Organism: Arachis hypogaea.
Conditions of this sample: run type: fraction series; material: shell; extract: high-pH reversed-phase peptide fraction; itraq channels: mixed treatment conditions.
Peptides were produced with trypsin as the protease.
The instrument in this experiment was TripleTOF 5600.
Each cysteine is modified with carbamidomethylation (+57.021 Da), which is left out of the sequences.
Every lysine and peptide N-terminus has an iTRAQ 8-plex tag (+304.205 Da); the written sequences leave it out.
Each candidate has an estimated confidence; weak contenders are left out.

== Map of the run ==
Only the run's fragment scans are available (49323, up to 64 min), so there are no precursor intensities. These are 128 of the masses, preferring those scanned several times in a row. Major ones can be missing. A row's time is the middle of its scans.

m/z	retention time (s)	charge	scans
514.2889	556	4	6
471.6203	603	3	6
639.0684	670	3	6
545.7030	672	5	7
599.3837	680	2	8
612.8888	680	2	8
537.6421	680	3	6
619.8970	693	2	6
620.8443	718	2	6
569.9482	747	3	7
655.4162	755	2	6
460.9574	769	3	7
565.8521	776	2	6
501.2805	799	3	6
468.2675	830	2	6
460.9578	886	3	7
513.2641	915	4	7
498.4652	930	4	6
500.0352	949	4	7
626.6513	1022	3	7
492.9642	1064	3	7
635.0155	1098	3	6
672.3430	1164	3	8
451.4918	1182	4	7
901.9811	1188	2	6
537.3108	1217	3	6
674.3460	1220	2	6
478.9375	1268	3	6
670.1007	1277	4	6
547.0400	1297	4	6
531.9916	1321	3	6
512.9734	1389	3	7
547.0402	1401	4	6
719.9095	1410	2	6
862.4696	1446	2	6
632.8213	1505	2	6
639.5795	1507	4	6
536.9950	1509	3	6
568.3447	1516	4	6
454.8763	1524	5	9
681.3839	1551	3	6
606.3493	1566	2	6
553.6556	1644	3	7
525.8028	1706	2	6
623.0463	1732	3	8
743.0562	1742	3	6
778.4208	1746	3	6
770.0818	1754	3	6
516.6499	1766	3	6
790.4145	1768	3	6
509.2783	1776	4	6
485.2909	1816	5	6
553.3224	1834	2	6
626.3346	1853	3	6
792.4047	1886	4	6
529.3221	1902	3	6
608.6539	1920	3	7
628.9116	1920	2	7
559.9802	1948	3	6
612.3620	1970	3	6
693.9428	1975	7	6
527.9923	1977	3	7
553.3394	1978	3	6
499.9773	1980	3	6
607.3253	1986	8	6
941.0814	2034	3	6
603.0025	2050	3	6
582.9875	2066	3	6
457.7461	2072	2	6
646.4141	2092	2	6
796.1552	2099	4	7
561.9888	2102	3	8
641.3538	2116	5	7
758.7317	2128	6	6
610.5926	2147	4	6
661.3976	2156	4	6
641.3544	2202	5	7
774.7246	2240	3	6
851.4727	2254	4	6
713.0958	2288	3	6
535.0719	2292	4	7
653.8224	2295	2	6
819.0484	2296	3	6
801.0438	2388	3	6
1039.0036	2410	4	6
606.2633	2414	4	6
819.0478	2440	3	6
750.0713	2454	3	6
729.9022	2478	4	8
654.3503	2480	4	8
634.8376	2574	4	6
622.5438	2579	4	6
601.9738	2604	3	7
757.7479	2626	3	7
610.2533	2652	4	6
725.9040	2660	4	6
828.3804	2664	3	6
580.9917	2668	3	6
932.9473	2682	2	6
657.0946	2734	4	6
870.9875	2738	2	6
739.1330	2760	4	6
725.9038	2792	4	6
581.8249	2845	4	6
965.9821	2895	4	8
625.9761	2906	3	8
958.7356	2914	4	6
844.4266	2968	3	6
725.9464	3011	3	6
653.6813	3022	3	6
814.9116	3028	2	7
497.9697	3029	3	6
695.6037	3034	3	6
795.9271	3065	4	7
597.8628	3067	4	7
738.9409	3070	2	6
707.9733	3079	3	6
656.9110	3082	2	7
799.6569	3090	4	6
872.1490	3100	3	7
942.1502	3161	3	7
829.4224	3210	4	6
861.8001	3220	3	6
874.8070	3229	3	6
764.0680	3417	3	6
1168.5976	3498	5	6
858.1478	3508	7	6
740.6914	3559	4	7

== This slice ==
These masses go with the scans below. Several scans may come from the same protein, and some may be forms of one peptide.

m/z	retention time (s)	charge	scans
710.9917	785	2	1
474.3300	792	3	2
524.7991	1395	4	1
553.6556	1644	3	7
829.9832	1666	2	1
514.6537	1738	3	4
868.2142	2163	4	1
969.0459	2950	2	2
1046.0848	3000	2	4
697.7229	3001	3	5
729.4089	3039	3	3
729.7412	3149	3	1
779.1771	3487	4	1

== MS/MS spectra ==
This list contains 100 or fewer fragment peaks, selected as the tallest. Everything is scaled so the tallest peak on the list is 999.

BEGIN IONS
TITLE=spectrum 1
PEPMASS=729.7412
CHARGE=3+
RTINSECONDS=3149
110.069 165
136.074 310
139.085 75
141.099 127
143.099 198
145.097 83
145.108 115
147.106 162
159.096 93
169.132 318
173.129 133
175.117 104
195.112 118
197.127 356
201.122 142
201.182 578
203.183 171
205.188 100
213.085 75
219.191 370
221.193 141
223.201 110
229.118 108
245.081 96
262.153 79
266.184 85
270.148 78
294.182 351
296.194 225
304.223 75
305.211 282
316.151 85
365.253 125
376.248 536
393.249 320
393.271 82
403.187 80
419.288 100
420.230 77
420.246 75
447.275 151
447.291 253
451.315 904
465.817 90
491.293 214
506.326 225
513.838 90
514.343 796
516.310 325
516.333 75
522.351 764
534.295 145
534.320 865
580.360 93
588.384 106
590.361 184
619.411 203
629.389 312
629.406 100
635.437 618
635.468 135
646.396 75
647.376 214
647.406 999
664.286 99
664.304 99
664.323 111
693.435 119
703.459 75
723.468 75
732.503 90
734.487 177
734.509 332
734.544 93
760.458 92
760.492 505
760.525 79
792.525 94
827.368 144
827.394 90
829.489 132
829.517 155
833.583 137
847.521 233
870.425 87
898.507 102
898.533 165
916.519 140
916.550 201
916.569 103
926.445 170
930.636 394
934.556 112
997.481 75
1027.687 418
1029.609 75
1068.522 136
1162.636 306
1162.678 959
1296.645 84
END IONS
Top hit: DEN[Deamidated]YVAALDVVLEK
Reliability: good
Alternative assignments: -
Source protein: ACT domain-containing protein (Ahy_B03g061776, A0A444ZS01)
Peaks accounted for:
- 136.074: Y immonium
- 305.211: tag ion
- 420.246: b1
- 451.315: y1
- 580.360: y2
- 664.304: b3
- 693.435: y3
- 792.525: y4
- 827.368: b4
- 926.445: b5
- 997.481: b6
- 1068.522: b7
- 1296.645: b9

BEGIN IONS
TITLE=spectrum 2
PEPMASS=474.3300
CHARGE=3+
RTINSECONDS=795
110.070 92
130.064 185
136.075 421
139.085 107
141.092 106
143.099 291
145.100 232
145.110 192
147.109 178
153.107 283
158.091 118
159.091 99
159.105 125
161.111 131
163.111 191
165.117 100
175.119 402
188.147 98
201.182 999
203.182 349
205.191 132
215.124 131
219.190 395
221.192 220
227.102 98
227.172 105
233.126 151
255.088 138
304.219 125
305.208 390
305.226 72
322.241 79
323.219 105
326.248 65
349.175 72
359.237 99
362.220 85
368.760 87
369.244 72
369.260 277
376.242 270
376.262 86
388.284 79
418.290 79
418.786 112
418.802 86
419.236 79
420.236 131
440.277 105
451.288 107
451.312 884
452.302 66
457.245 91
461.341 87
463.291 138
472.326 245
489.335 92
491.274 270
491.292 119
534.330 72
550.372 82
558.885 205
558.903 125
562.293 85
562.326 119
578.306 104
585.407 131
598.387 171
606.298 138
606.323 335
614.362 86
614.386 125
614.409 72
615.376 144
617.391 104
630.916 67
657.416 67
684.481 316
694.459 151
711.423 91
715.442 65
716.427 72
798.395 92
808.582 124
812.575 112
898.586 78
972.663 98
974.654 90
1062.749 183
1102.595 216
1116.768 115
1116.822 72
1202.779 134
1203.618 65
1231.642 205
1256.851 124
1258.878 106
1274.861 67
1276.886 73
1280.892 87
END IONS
Top hit: KVIILAR
Reliability: good
Alternative assignments: -
Source protein: ACT domain-containing protein (Ahy_B03g061776, A0A444ZS01)
Peaks accounted for:
- 158.091: y1-NH3
- 175.119: y1
- 359.237: y3
- 369.260: b1²⁺
- 418.802: b2²⁺
- 472.326: y4
- 585.407: y5
- 684.481: y6
- 808.582: a2
- 1062.749: b4

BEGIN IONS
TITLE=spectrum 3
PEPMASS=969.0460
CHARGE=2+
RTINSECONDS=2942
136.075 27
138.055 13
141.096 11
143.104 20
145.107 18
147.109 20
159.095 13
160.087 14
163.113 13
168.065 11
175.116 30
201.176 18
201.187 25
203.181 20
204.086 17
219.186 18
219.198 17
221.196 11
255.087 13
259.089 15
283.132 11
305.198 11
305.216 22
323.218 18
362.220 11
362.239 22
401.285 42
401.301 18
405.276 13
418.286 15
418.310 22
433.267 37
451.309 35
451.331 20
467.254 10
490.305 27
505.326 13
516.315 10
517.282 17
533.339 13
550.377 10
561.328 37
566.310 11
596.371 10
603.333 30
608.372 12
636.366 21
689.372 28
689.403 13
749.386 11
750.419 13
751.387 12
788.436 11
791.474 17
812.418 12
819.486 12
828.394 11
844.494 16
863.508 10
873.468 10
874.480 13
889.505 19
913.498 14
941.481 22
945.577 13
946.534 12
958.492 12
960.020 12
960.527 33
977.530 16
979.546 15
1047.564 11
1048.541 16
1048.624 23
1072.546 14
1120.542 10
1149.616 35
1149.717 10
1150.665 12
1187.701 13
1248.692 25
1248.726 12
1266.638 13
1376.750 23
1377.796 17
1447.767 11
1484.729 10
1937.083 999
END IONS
Top hit: GAGAQVTAGGIFSDILR
Reliability: firm
Alternative assignments: -
Source protein: ACT domain-containing protein (Ahy_B03g061776, A0A444ZS01)
Peaks accounted for:
- 175.116: y1
- 362.239: b1
- 401.285: y3
- 405.276: a2
- 433.267: b2
- 516.315: y4
- 561.328: b4
- 566.310: y11-H2O²⁺
- 750.419: y6
- 788.436: y16²⁺
- 863.508: y7
- 889.505: b7
- 960.020: precursor-H2O²⁺
- 960.527: b8
- 977.530: y9
- 1149.616: y11
- 1248.692: y12
- 1376.750: y13
- 1447.767: y14

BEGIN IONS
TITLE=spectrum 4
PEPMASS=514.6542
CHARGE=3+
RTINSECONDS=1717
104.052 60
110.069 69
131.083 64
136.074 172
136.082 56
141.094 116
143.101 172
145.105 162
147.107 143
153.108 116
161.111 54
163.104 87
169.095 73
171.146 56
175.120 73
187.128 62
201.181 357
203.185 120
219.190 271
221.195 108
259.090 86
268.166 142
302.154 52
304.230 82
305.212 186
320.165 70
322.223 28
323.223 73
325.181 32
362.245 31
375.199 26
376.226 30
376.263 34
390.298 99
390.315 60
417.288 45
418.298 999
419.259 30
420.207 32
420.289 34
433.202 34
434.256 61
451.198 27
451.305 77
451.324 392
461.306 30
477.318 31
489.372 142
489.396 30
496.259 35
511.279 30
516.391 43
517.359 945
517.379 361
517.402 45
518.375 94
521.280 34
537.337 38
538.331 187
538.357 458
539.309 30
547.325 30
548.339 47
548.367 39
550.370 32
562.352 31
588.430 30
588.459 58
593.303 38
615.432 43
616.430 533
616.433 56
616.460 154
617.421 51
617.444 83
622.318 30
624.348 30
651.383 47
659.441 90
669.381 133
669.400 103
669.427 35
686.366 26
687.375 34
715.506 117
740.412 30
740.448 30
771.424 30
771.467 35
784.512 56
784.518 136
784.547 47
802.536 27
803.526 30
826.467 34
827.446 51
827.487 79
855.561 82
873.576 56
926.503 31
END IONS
Top hit: LVVVSAMSK
Reliability: firm
Alternative assignments: -
Source protein: ACT domain-containing protein (Ahy_B03g061776, A0A444ZS01)
Peaks accounted for:
- 104.052: M immonium
- 305.212: tag ion
- 390.298: a1
- 418.298: b1
- 451.324: y1
- 489.372: a2
- 517.359: b2
- 538.357: y2
- 588.430: a3
- 616.433: b3
- 651.383: y3-H2O
- 669.381: y3
- 715.506: b4
- 784.518: b5-H2O
- 802.536: b5
- 827.446: y5
- 855.561: b6-H2O
- 873.576: b6

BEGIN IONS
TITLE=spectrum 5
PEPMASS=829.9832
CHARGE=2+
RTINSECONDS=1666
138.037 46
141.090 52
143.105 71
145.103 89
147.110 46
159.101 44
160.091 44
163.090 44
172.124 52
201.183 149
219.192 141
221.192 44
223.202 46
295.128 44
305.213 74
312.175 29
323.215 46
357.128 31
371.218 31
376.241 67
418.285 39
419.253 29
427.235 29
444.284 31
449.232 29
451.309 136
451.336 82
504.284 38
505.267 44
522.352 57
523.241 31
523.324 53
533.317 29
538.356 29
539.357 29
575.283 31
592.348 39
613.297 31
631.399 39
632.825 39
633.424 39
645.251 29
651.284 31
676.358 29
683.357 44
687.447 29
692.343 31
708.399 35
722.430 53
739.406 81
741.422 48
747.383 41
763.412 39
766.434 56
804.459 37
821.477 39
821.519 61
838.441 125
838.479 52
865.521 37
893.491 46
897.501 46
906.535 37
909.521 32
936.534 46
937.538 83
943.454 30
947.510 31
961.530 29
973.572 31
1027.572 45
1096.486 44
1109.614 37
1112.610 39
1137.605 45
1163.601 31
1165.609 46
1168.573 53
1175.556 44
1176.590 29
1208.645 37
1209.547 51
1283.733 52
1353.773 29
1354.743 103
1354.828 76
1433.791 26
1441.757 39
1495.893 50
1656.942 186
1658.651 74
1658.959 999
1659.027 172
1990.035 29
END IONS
Top hit: AFSEVVAEAK
Reliability: good
Alternative assignments: -
Source protein: ACT domain-containing protein (Ahy_B03g061776, A0A444ZS01)
Peaks accounted for:
- 305.213: tag ion
- 451.309: y1
- 522.352: y2
- 523.324: b2
- 592.348: b3-H2O
- 722.430: y4
- 739.406: b4
- 821.477: precursor-NH3²⁺
- 821.519: y5
- 937.538: b6
- 1109.614: a8
- 1137.605: b8
- 1208.645: b9
- 1283.733: y9
- 1658.959: precursor

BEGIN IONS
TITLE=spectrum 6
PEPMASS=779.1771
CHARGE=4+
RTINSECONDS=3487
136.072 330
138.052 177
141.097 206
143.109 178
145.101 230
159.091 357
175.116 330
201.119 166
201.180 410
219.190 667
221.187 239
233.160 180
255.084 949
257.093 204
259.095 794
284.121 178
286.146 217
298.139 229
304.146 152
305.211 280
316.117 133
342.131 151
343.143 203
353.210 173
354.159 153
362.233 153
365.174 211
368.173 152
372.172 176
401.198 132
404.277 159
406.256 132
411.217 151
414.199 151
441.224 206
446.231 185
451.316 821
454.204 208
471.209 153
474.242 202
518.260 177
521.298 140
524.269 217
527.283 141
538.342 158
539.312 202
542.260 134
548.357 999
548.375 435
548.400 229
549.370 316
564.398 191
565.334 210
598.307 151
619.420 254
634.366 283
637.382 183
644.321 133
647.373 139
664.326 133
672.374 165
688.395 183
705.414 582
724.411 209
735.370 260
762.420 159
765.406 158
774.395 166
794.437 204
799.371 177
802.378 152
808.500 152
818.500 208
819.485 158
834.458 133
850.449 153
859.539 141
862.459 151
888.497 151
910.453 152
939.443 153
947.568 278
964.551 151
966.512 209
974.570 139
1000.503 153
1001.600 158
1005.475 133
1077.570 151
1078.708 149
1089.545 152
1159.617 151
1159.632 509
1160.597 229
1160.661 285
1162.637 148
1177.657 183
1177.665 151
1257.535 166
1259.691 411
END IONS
Top hit: TVEAIEETVVAVSSTTEAEELAPK via the M+2 peak
Reliability: good
Alternative assignments: -
Source protein: Patellin-3 (Ahy_B08g089136, A0A444XWS8)
Peaks accounted for:
- 406.256: b1
- 451.316: y1
- 548.375: y2
- 619.420: y3
- 634.366: b3
- 705.414: b4
- 818.500: b5
- 1159.617: b8-H2O
- 1177.657: b8

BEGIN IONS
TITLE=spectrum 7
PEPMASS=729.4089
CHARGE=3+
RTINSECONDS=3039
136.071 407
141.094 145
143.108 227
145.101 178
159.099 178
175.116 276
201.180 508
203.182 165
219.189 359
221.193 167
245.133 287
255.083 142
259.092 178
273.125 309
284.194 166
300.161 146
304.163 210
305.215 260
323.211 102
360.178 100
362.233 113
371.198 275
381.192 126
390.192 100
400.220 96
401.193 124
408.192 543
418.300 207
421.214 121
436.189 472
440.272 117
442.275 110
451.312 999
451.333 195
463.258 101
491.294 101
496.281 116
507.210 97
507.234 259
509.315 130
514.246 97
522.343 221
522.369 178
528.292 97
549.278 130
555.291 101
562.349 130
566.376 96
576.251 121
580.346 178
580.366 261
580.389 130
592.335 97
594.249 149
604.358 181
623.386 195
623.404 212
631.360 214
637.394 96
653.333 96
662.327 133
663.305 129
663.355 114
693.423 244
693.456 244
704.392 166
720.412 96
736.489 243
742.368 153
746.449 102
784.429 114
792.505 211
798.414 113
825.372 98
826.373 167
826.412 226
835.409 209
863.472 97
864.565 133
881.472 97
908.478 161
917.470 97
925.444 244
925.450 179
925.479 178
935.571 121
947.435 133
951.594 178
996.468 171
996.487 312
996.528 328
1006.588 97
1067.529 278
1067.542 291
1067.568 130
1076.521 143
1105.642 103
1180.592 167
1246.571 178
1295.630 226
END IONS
Against scan 1, this peptide measures about 1.00 Da lighter. The peaks in common include that scan's y1 and y2. Moved by the same mass: that scan's b4 to 826.373, b5 to 925.450, b6 to 996.487, b7 to 1067.529, b9 to 1295.630.
Top hit: DENYVAALDVVLEK
Reliability: firm
Alternative assignments: -
Source protein: ACT domain-containing protein (Ahy_B03g061776, A0A444ZS01)
Peaks accounted for:
- 451.312: y1
- 549.278: b2
- 562.349: y2-H2O
- 580.366: y2
- 693.456: y3
- 792.505: y4
- 826.373: b4
- 925.450: b5
- 996.487: b6
- 1006.588: y6
- 1067.529: b7
- 1180.592: b8
- 1295.630: b9

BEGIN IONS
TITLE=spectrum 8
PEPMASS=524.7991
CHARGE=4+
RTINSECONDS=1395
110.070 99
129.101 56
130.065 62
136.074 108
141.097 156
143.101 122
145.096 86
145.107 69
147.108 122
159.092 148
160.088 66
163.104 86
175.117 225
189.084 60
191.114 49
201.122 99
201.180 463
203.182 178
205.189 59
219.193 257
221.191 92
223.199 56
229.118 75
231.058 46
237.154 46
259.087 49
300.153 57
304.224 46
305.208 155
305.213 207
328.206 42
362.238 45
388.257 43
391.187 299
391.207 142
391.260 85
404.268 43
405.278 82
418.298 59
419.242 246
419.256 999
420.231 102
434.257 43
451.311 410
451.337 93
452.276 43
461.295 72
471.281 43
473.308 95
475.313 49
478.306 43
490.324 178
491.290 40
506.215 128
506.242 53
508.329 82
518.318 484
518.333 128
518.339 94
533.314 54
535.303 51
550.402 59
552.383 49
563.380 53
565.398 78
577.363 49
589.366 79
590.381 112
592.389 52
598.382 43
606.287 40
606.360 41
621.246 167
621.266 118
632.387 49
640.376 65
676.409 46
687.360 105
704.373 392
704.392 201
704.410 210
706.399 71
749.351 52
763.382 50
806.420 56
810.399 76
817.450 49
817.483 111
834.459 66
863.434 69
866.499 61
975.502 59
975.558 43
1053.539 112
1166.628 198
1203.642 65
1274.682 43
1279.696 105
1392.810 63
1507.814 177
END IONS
Top hit: NVADIIIKDDSER
Reliability: firm
Alternative assignments: -
Source protein: ACT domain-containing protein (Ahy_B03g061776, A0A444ZS01)
Peaks accounted for:
- 175.117: y1
- 300.153: int ADI
- 305.213: tag ion
- 391.187: y3
- 391.260: a1
- 419.256: b1
- 490.324: a2
- 506.215: y4
- 518.318: b2
- 589.366: b3
- 621.246: y5
- 687.360: b4-NH3
- 704.392: b4
- 817.483: b5
- 1053.539: y6
- 1166.628: y7
- 1279.696: y8
- 1392.810: y9
- 1507.814: y10

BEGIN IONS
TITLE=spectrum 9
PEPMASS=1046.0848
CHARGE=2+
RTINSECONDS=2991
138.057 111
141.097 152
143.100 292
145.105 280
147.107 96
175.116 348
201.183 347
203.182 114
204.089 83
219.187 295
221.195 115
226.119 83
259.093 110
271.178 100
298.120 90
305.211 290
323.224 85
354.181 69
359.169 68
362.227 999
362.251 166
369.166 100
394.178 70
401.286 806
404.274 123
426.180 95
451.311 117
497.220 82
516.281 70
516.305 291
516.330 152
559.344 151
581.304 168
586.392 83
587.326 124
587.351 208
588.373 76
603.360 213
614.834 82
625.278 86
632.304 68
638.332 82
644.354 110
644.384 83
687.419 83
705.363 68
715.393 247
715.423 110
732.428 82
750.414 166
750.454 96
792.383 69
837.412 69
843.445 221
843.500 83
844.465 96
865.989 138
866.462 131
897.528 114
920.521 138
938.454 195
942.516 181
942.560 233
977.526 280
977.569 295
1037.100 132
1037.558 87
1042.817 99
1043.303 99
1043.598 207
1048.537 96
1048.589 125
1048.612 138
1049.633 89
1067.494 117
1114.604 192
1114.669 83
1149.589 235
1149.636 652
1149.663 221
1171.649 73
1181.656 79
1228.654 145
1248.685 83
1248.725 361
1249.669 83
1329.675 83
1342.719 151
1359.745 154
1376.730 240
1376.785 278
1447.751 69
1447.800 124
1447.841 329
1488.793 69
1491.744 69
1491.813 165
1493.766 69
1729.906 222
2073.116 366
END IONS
Relative to scan 3, this peptide measures about 154.08 Da heavier. Recurring here: scan 3's y1, y3, y6, y9, y11, y12 and y13. Shifted by that mass: scan 3's b1 to 516.305 (b3 here), b2 to 587.351 (b4 here), b4 to 715.393 (b6 here), b7 to 1043.598 (b9 here), b8 to 1114.604 (b10 here).
Top hit: GPGAGAQVTAGGIFSDILR
Reliability: firm
Alternative assignments: -
Source protein: ACT domain-containing protein (Ahy_B03g061776, A0A444ZS01)
Peaks accounted for:
- 175.116: y1
- 226.119: int PGA
- 271.178: y2-NH3
- 305.211: tag ion
- 362.227: b1
- 401.286: y3
- 516.281: y10-NH3²⁺
- 516.305: b3
- 559.344: a4
- 587.351: b4
- 644.354: b5
- 715.393: b6
- 750.414: y6
- 843.445: b7
- 920.521: y8
- 942.516: b8
- 977.526: y9
- 1037.558: precursor-NH3²⁺
- 1043.598: b9
- 1048.589: y10
- 1114.604: b10
- 1149.636: y11
- 1171.649: b11
- 1228.654: b12
- 1248.685: y12
- 1359.745: y13-NH3
- 1376.730: y13
- 1447.800: y14
- 1488.793: b14
- 1729.906: y18

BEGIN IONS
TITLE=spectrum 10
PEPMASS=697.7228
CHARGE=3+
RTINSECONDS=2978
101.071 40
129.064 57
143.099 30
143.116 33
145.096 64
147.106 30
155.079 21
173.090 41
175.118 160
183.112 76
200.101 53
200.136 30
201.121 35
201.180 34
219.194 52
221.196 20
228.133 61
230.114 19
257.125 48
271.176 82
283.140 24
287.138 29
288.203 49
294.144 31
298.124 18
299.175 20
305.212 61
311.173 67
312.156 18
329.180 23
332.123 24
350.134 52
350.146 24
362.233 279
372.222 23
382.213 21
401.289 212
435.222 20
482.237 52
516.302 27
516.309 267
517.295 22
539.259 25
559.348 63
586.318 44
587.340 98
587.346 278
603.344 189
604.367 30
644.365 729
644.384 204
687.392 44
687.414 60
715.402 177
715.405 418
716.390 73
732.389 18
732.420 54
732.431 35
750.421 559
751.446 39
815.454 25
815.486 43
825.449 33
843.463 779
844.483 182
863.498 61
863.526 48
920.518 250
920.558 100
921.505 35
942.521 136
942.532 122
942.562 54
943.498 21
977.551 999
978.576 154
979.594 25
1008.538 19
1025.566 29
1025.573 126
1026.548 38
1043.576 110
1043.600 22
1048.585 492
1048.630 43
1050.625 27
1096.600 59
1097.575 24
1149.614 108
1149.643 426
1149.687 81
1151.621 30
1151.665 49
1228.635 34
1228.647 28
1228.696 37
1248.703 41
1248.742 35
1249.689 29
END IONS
Same neutral mass as scan 9, in a different charge state and at about the same time. The peaks in common include that scan's b12, y1, y3, y6, y8, y10, y11 and y12.
Top hit: GPGAGAQVTAGGIFSDILR
Reliability: firm
Alternative assignments: -
Source protein: ACT domain-containing protein (Ahy_B03g061776, A0A444ZS01)
Peaks accounted for:
- 101.071: Q immonium
- 129.064: int GA
- 145.096: int TA-CO
- 173.090: int TA
- 175.118: y1
- 200.101: int AQ
- 228.133: int QV
- 230.114: int TAG
- 257.125: int GAQ
- 271.176: y2-NH3
- 283.140: int PGAG
- 288.203: y2
- 305.212: tag ion
- 311.173: int QVT-H2O
- 329.180: int QVT
- 332.123: int FSD-H2O
- 350.134: int FSD
- 362.233: b1
- 401.289: y3
- 482.237: int PGAGAQ
- 516.309: b3
- 559.348: a4
- 586.318: y5-NH3
- 587.346: b4
- 603.344: y5
- 644.365: b5
- 687.414: a6
- 715.402: y14-H2O²⁺
- 715.405: b6
- 750.421: y6
- 825.449: b7-H2O
- 843.463: b7
- 863.498: y7
- 920.518: y8
- 942.532: b8
- 977.551: y9
- 1025.566: b9-H2O
- 1026.548: b9-NH3
- 1043.576: b9
- 1048.585: y10
- 1096.600: b10-H2O
- 1097.575: b10-NH3
- 1149.614: y11
- 1228.647: b12
- 1248.703: y12

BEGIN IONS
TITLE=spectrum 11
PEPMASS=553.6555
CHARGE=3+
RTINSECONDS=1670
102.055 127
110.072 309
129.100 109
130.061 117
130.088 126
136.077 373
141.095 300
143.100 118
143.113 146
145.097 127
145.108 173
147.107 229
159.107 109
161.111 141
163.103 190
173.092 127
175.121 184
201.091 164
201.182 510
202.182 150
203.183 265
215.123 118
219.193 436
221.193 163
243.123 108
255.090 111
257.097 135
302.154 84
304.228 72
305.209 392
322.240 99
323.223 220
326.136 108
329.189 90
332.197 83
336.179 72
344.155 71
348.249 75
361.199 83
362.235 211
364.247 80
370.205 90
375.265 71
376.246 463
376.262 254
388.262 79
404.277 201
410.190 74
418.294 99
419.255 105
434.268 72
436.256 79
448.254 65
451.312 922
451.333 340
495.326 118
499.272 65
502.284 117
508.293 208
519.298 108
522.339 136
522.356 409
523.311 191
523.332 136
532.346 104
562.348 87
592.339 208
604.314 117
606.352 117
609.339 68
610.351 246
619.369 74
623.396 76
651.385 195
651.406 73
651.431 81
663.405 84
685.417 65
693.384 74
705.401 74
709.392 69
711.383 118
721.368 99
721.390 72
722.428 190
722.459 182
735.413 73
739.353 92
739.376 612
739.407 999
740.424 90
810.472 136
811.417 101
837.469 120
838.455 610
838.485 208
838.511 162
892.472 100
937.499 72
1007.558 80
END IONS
The same neutral mass as scan 5, in a different charge state and at about the same time. Shared peaks include that scan's b2, b4, y1, y2 and y4.
Top hit: AFSEVVAEAK
Reliability: firm
Alternative assignments: -
Source protein: ACT domain-containing protein (Ahy_B03g061776, A0A444ZS01)
Peaks accounted for:
- 102.055: E immonium
- 305.209: tag ion
- 348.249: a1
- 376.246: b1
- 451.312: y1
- 495.326: a2
- 522.356: y2
- 523.311: b2
- 592.339: b3-H2O
- 610.351: b3
- 651.406: y3
- 705.401: y4-NH3
- 721.390: b4-H2O
- 722.428: y4
- 739.407: b4
- 838.455: b5

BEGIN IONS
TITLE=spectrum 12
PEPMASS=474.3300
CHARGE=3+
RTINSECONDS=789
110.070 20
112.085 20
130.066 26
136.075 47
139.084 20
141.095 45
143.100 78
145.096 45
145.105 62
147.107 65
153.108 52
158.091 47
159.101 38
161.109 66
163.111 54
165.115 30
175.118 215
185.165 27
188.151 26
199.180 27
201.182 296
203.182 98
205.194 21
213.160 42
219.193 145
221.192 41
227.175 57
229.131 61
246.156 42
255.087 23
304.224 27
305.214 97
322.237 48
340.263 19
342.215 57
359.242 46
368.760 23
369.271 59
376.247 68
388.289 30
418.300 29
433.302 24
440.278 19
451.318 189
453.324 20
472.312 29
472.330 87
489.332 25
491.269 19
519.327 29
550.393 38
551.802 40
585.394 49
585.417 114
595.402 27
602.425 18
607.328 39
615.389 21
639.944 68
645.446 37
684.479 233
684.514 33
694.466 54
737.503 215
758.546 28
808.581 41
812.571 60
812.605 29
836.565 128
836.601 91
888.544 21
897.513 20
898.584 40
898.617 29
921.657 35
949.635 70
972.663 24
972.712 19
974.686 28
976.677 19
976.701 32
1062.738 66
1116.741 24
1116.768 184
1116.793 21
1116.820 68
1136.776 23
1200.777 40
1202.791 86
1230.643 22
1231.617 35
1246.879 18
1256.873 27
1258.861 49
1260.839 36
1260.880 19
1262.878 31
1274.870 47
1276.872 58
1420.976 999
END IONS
The same precursor as scan 2 and at about the same time. The peaks in common include that scan's b4, y1, y3, y4, y5 and y6.
Top hit: KVIILAR
Reliability: good
Alternative assignments: -
Source protein: ACT domain-containing protein (Ahy_B03g061776, A0A444ZS01)
Peaks accounted for:
- 158.091: y1-NH3
- 175.118: y1
- 229.131: y2-NH3
- 246.156: y2
- 305.214: tag ion
- 340.263: int IIL
- 342.215: y3-NH3
- 359.242: y3
- 472.330: y4
- 585.417: y5
- 684.479: y6
- 737.503: b1
- 808.581: a2
- 836.565: b2
- 921.657: a3
- 1062.738: b4
- 1246.879: b6
- 1420.976: precursor

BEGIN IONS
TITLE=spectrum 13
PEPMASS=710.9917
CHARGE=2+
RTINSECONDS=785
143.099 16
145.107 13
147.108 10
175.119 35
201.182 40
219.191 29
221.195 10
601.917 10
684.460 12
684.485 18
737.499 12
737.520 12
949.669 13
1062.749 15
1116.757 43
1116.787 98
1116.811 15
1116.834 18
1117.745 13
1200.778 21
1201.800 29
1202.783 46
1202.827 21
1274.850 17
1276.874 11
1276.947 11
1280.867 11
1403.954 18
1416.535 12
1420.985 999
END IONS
Same neutral mass as scan 2, in a different charge state and at about the same time. Recurring here: that scan's b4, y1 and y6.
Top hit: KVIILAR
Reliability: good
Alternative assignments: -
Source protein: ACT domain-containing protein (Ahy_B03g061776, A0A444ZS01)
Peaks accounted for:
- 175.119: y1
- 684.485: y6
- 737.520: b1
- 949.669: b3
- 1062.749: b4
- 1420.985: precursor

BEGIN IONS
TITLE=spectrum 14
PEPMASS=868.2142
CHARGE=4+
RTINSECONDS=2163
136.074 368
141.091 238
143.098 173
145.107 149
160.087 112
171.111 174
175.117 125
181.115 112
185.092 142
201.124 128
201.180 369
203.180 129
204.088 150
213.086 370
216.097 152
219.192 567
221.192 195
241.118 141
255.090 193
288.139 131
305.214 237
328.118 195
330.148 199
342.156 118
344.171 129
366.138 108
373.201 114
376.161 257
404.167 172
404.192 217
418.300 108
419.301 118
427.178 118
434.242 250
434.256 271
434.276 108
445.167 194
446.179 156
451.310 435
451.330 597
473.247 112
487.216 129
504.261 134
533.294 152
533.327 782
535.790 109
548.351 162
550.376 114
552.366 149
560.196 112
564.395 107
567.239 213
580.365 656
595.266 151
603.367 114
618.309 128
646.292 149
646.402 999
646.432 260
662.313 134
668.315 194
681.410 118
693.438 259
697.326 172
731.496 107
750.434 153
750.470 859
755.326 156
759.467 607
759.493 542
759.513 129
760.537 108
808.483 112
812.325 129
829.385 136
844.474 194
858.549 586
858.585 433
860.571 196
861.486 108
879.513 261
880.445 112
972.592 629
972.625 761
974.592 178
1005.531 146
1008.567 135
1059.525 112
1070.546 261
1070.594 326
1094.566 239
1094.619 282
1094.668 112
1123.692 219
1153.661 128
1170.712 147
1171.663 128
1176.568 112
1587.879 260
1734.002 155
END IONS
Top hit: EVLIVNPTSSNQVDPDYSLSQEGLEK
Reliability: firm
Alternative assignments: -
Source protein: ACT domain-containing protein (Ahy_B03g061776, A0A444ZS01)
Peaks accounted for:
- 136.074: Y immonium
- 305.214: tag ion
- 434.256: b1
- 451.310: y1
- 487.216: int PTSSN
- 533.327: b2
- 580.365: y2
- 646.402: b3
- 693.438: y3
- 731.496: a4
- 750.470: y4
- 759.493: b4
- 858.549: b5
- 861.486: y5-H2O
- 879.513: y5
- 972.592: b6
- 1094.619: y7
- 1153.661: b8-NH3
- 1170.712: b8

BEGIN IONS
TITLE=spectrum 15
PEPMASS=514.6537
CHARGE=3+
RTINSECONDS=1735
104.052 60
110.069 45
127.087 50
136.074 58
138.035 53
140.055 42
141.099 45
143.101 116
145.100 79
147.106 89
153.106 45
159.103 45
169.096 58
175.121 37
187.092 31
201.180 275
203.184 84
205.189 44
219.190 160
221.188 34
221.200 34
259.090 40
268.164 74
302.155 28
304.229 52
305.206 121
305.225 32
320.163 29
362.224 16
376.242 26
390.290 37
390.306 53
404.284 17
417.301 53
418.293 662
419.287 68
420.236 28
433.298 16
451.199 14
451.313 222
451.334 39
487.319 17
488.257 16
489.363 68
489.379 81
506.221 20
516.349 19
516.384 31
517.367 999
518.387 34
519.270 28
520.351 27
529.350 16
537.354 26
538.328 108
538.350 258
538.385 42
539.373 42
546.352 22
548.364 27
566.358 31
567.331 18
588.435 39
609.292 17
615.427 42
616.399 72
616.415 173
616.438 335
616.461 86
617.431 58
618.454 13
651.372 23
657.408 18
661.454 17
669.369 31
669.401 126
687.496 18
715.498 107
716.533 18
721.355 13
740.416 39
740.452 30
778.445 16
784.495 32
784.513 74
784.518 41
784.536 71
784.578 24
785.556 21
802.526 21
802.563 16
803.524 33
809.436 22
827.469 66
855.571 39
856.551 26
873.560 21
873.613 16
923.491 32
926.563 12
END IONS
Same precursor as scan 4 and at about the same time. Recurring here: that scan's b1, b2, b3, b4, b5, b6, y1 and y2.
Top hit: LVVVSAMSK
Reliability: firm
Alternative assignments: -
Source protein: ACT domain-containing protein (Ahy_B03g061776, A0A444ZS01)
Peaks accounted for:
- 104.052: M immonium
- 390.306: a1
- 418.293: b1
- 451.313: y1
- 489.363: a2
- 517.367: b2
- 538.350: y2
- 588.435: a3
- 616.438: b3
- 651.372: y3-H2O
- 669.401: y3
- 715.498: b4
- 740.416: y4
- 784.518: b5-H2O
- 802.526: b5
- 809.436: y5-H2O
- 827.469: y5
- 855.571: b6-H2O
- 873.560: b6

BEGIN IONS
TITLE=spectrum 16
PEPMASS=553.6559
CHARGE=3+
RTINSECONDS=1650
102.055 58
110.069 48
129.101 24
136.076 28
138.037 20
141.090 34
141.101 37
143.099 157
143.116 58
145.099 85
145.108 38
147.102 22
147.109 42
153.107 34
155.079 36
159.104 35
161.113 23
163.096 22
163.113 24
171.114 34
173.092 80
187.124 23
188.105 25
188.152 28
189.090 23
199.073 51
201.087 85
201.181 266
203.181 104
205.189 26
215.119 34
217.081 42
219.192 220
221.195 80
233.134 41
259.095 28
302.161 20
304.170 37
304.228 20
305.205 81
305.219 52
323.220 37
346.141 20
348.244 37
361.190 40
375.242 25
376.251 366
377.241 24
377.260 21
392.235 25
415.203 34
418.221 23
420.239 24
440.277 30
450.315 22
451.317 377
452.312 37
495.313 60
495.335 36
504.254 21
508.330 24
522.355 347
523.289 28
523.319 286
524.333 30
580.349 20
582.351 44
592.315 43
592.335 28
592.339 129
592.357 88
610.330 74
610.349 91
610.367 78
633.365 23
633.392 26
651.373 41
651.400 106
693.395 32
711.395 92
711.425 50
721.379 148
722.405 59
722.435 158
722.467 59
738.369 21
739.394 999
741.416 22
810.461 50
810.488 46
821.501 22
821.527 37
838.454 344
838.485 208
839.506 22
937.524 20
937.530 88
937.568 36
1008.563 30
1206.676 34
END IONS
The same precursor as scan 11 and at about the same time. The peaks in common include scan 11's b2, b3, b4, b5, y1, y2, y3 and y4.
Top hit: AFSEVVAEAK
Reliability: firm
Alternative assignments: -
Source protein: ACT domain-containing protein (Ahy_B03g061776, A0A444ZS01)
Peaks accounted for:
- 102.055: E immonium
- 143.116: int VA-CO
- 171.114: int VA
- 173.092: int AE-CO
- 199.073: int SE-H2O
- 201.087: int AE
- 217.081: int SE
- 376.251: b1
- 451.317: y1
- 522.355: y2
- 523.319: b2
- 582.351: a3
- 592.339: b3-H2O
- 610.349: b3
- 633.365: y9-H2O²⁺
- 633.392: y3-H2O
- 651.400: y3
- 711.395: a4
- 721.379: b4-H2O
- 722.435: y4
- 739.394: b4
- 810.461: a5
- 821.501: y5
- 838.454: b5
- 937.530: b6
- 1008.563: b7

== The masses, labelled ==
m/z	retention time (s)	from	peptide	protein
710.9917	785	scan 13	KVIILAR	ACT domain-containing protein (A0A444ZS01)
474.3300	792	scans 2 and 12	KVIILAR	ACT domain-containing protein (A0A444ZS01)
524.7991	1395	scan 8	NVADIIIKDDSER	ACT domain-containing protein (A0A444ZS01)
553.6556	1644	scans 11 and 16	AFSEVVAEAK	ACT domain-containing protein (A0A444ZS01)
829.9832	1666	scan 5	AFSEVVAEAK	ACT domain-containing protein (A0A444ZS01)
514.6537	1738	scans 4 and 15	LVVVSAMSK	ACT domain-containing protein (A0A444ZS01)
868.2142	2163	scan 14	EVLIVNPTSSNQVDPDYSLSQEGLEK	ACT domain-containing protein (A0A444ZS01)
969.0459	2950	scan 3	GAGAQVTAGGIFSDILR	ACT domain-containing protein (A0A444ZS01)
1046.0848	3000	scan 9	GPGAGAQVTAGGIFSDILR	ACT domain-containing protein (A0A444ZS01)
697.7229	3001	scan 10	GPGAGAQVTAGGIFSDILR	ACT domain-containing protein (A0A444ZS01)
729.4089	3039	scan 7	DENYVAALDVVLEK	ACT domain-containing protein (A0A444ZS01)
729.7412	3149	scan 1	DEN[Deamidated]YVAALDVVLEK	ACT domain-containing protein (A0A444ZS01)
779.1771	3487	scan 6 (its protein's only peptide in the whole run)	TVEAIEETVVAVSSTTEAEELAPK via the M+2 peak	Patellin-3 (A0A444XWS8) (rests on one peptide)

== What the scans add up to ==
- Scans 1, 2, 3, 4, 5, 7, 8, 9, 10, 11, 12, 13, 14, 15 and 16: 8 peptides of ACT domain-containing protein (Ahy_B03g061776, A0A444ZS01). These scans cover residues 109-121, 123-131, 147-160, 251-276, 762-771, 792-798 and 905-923 of its 932 residues.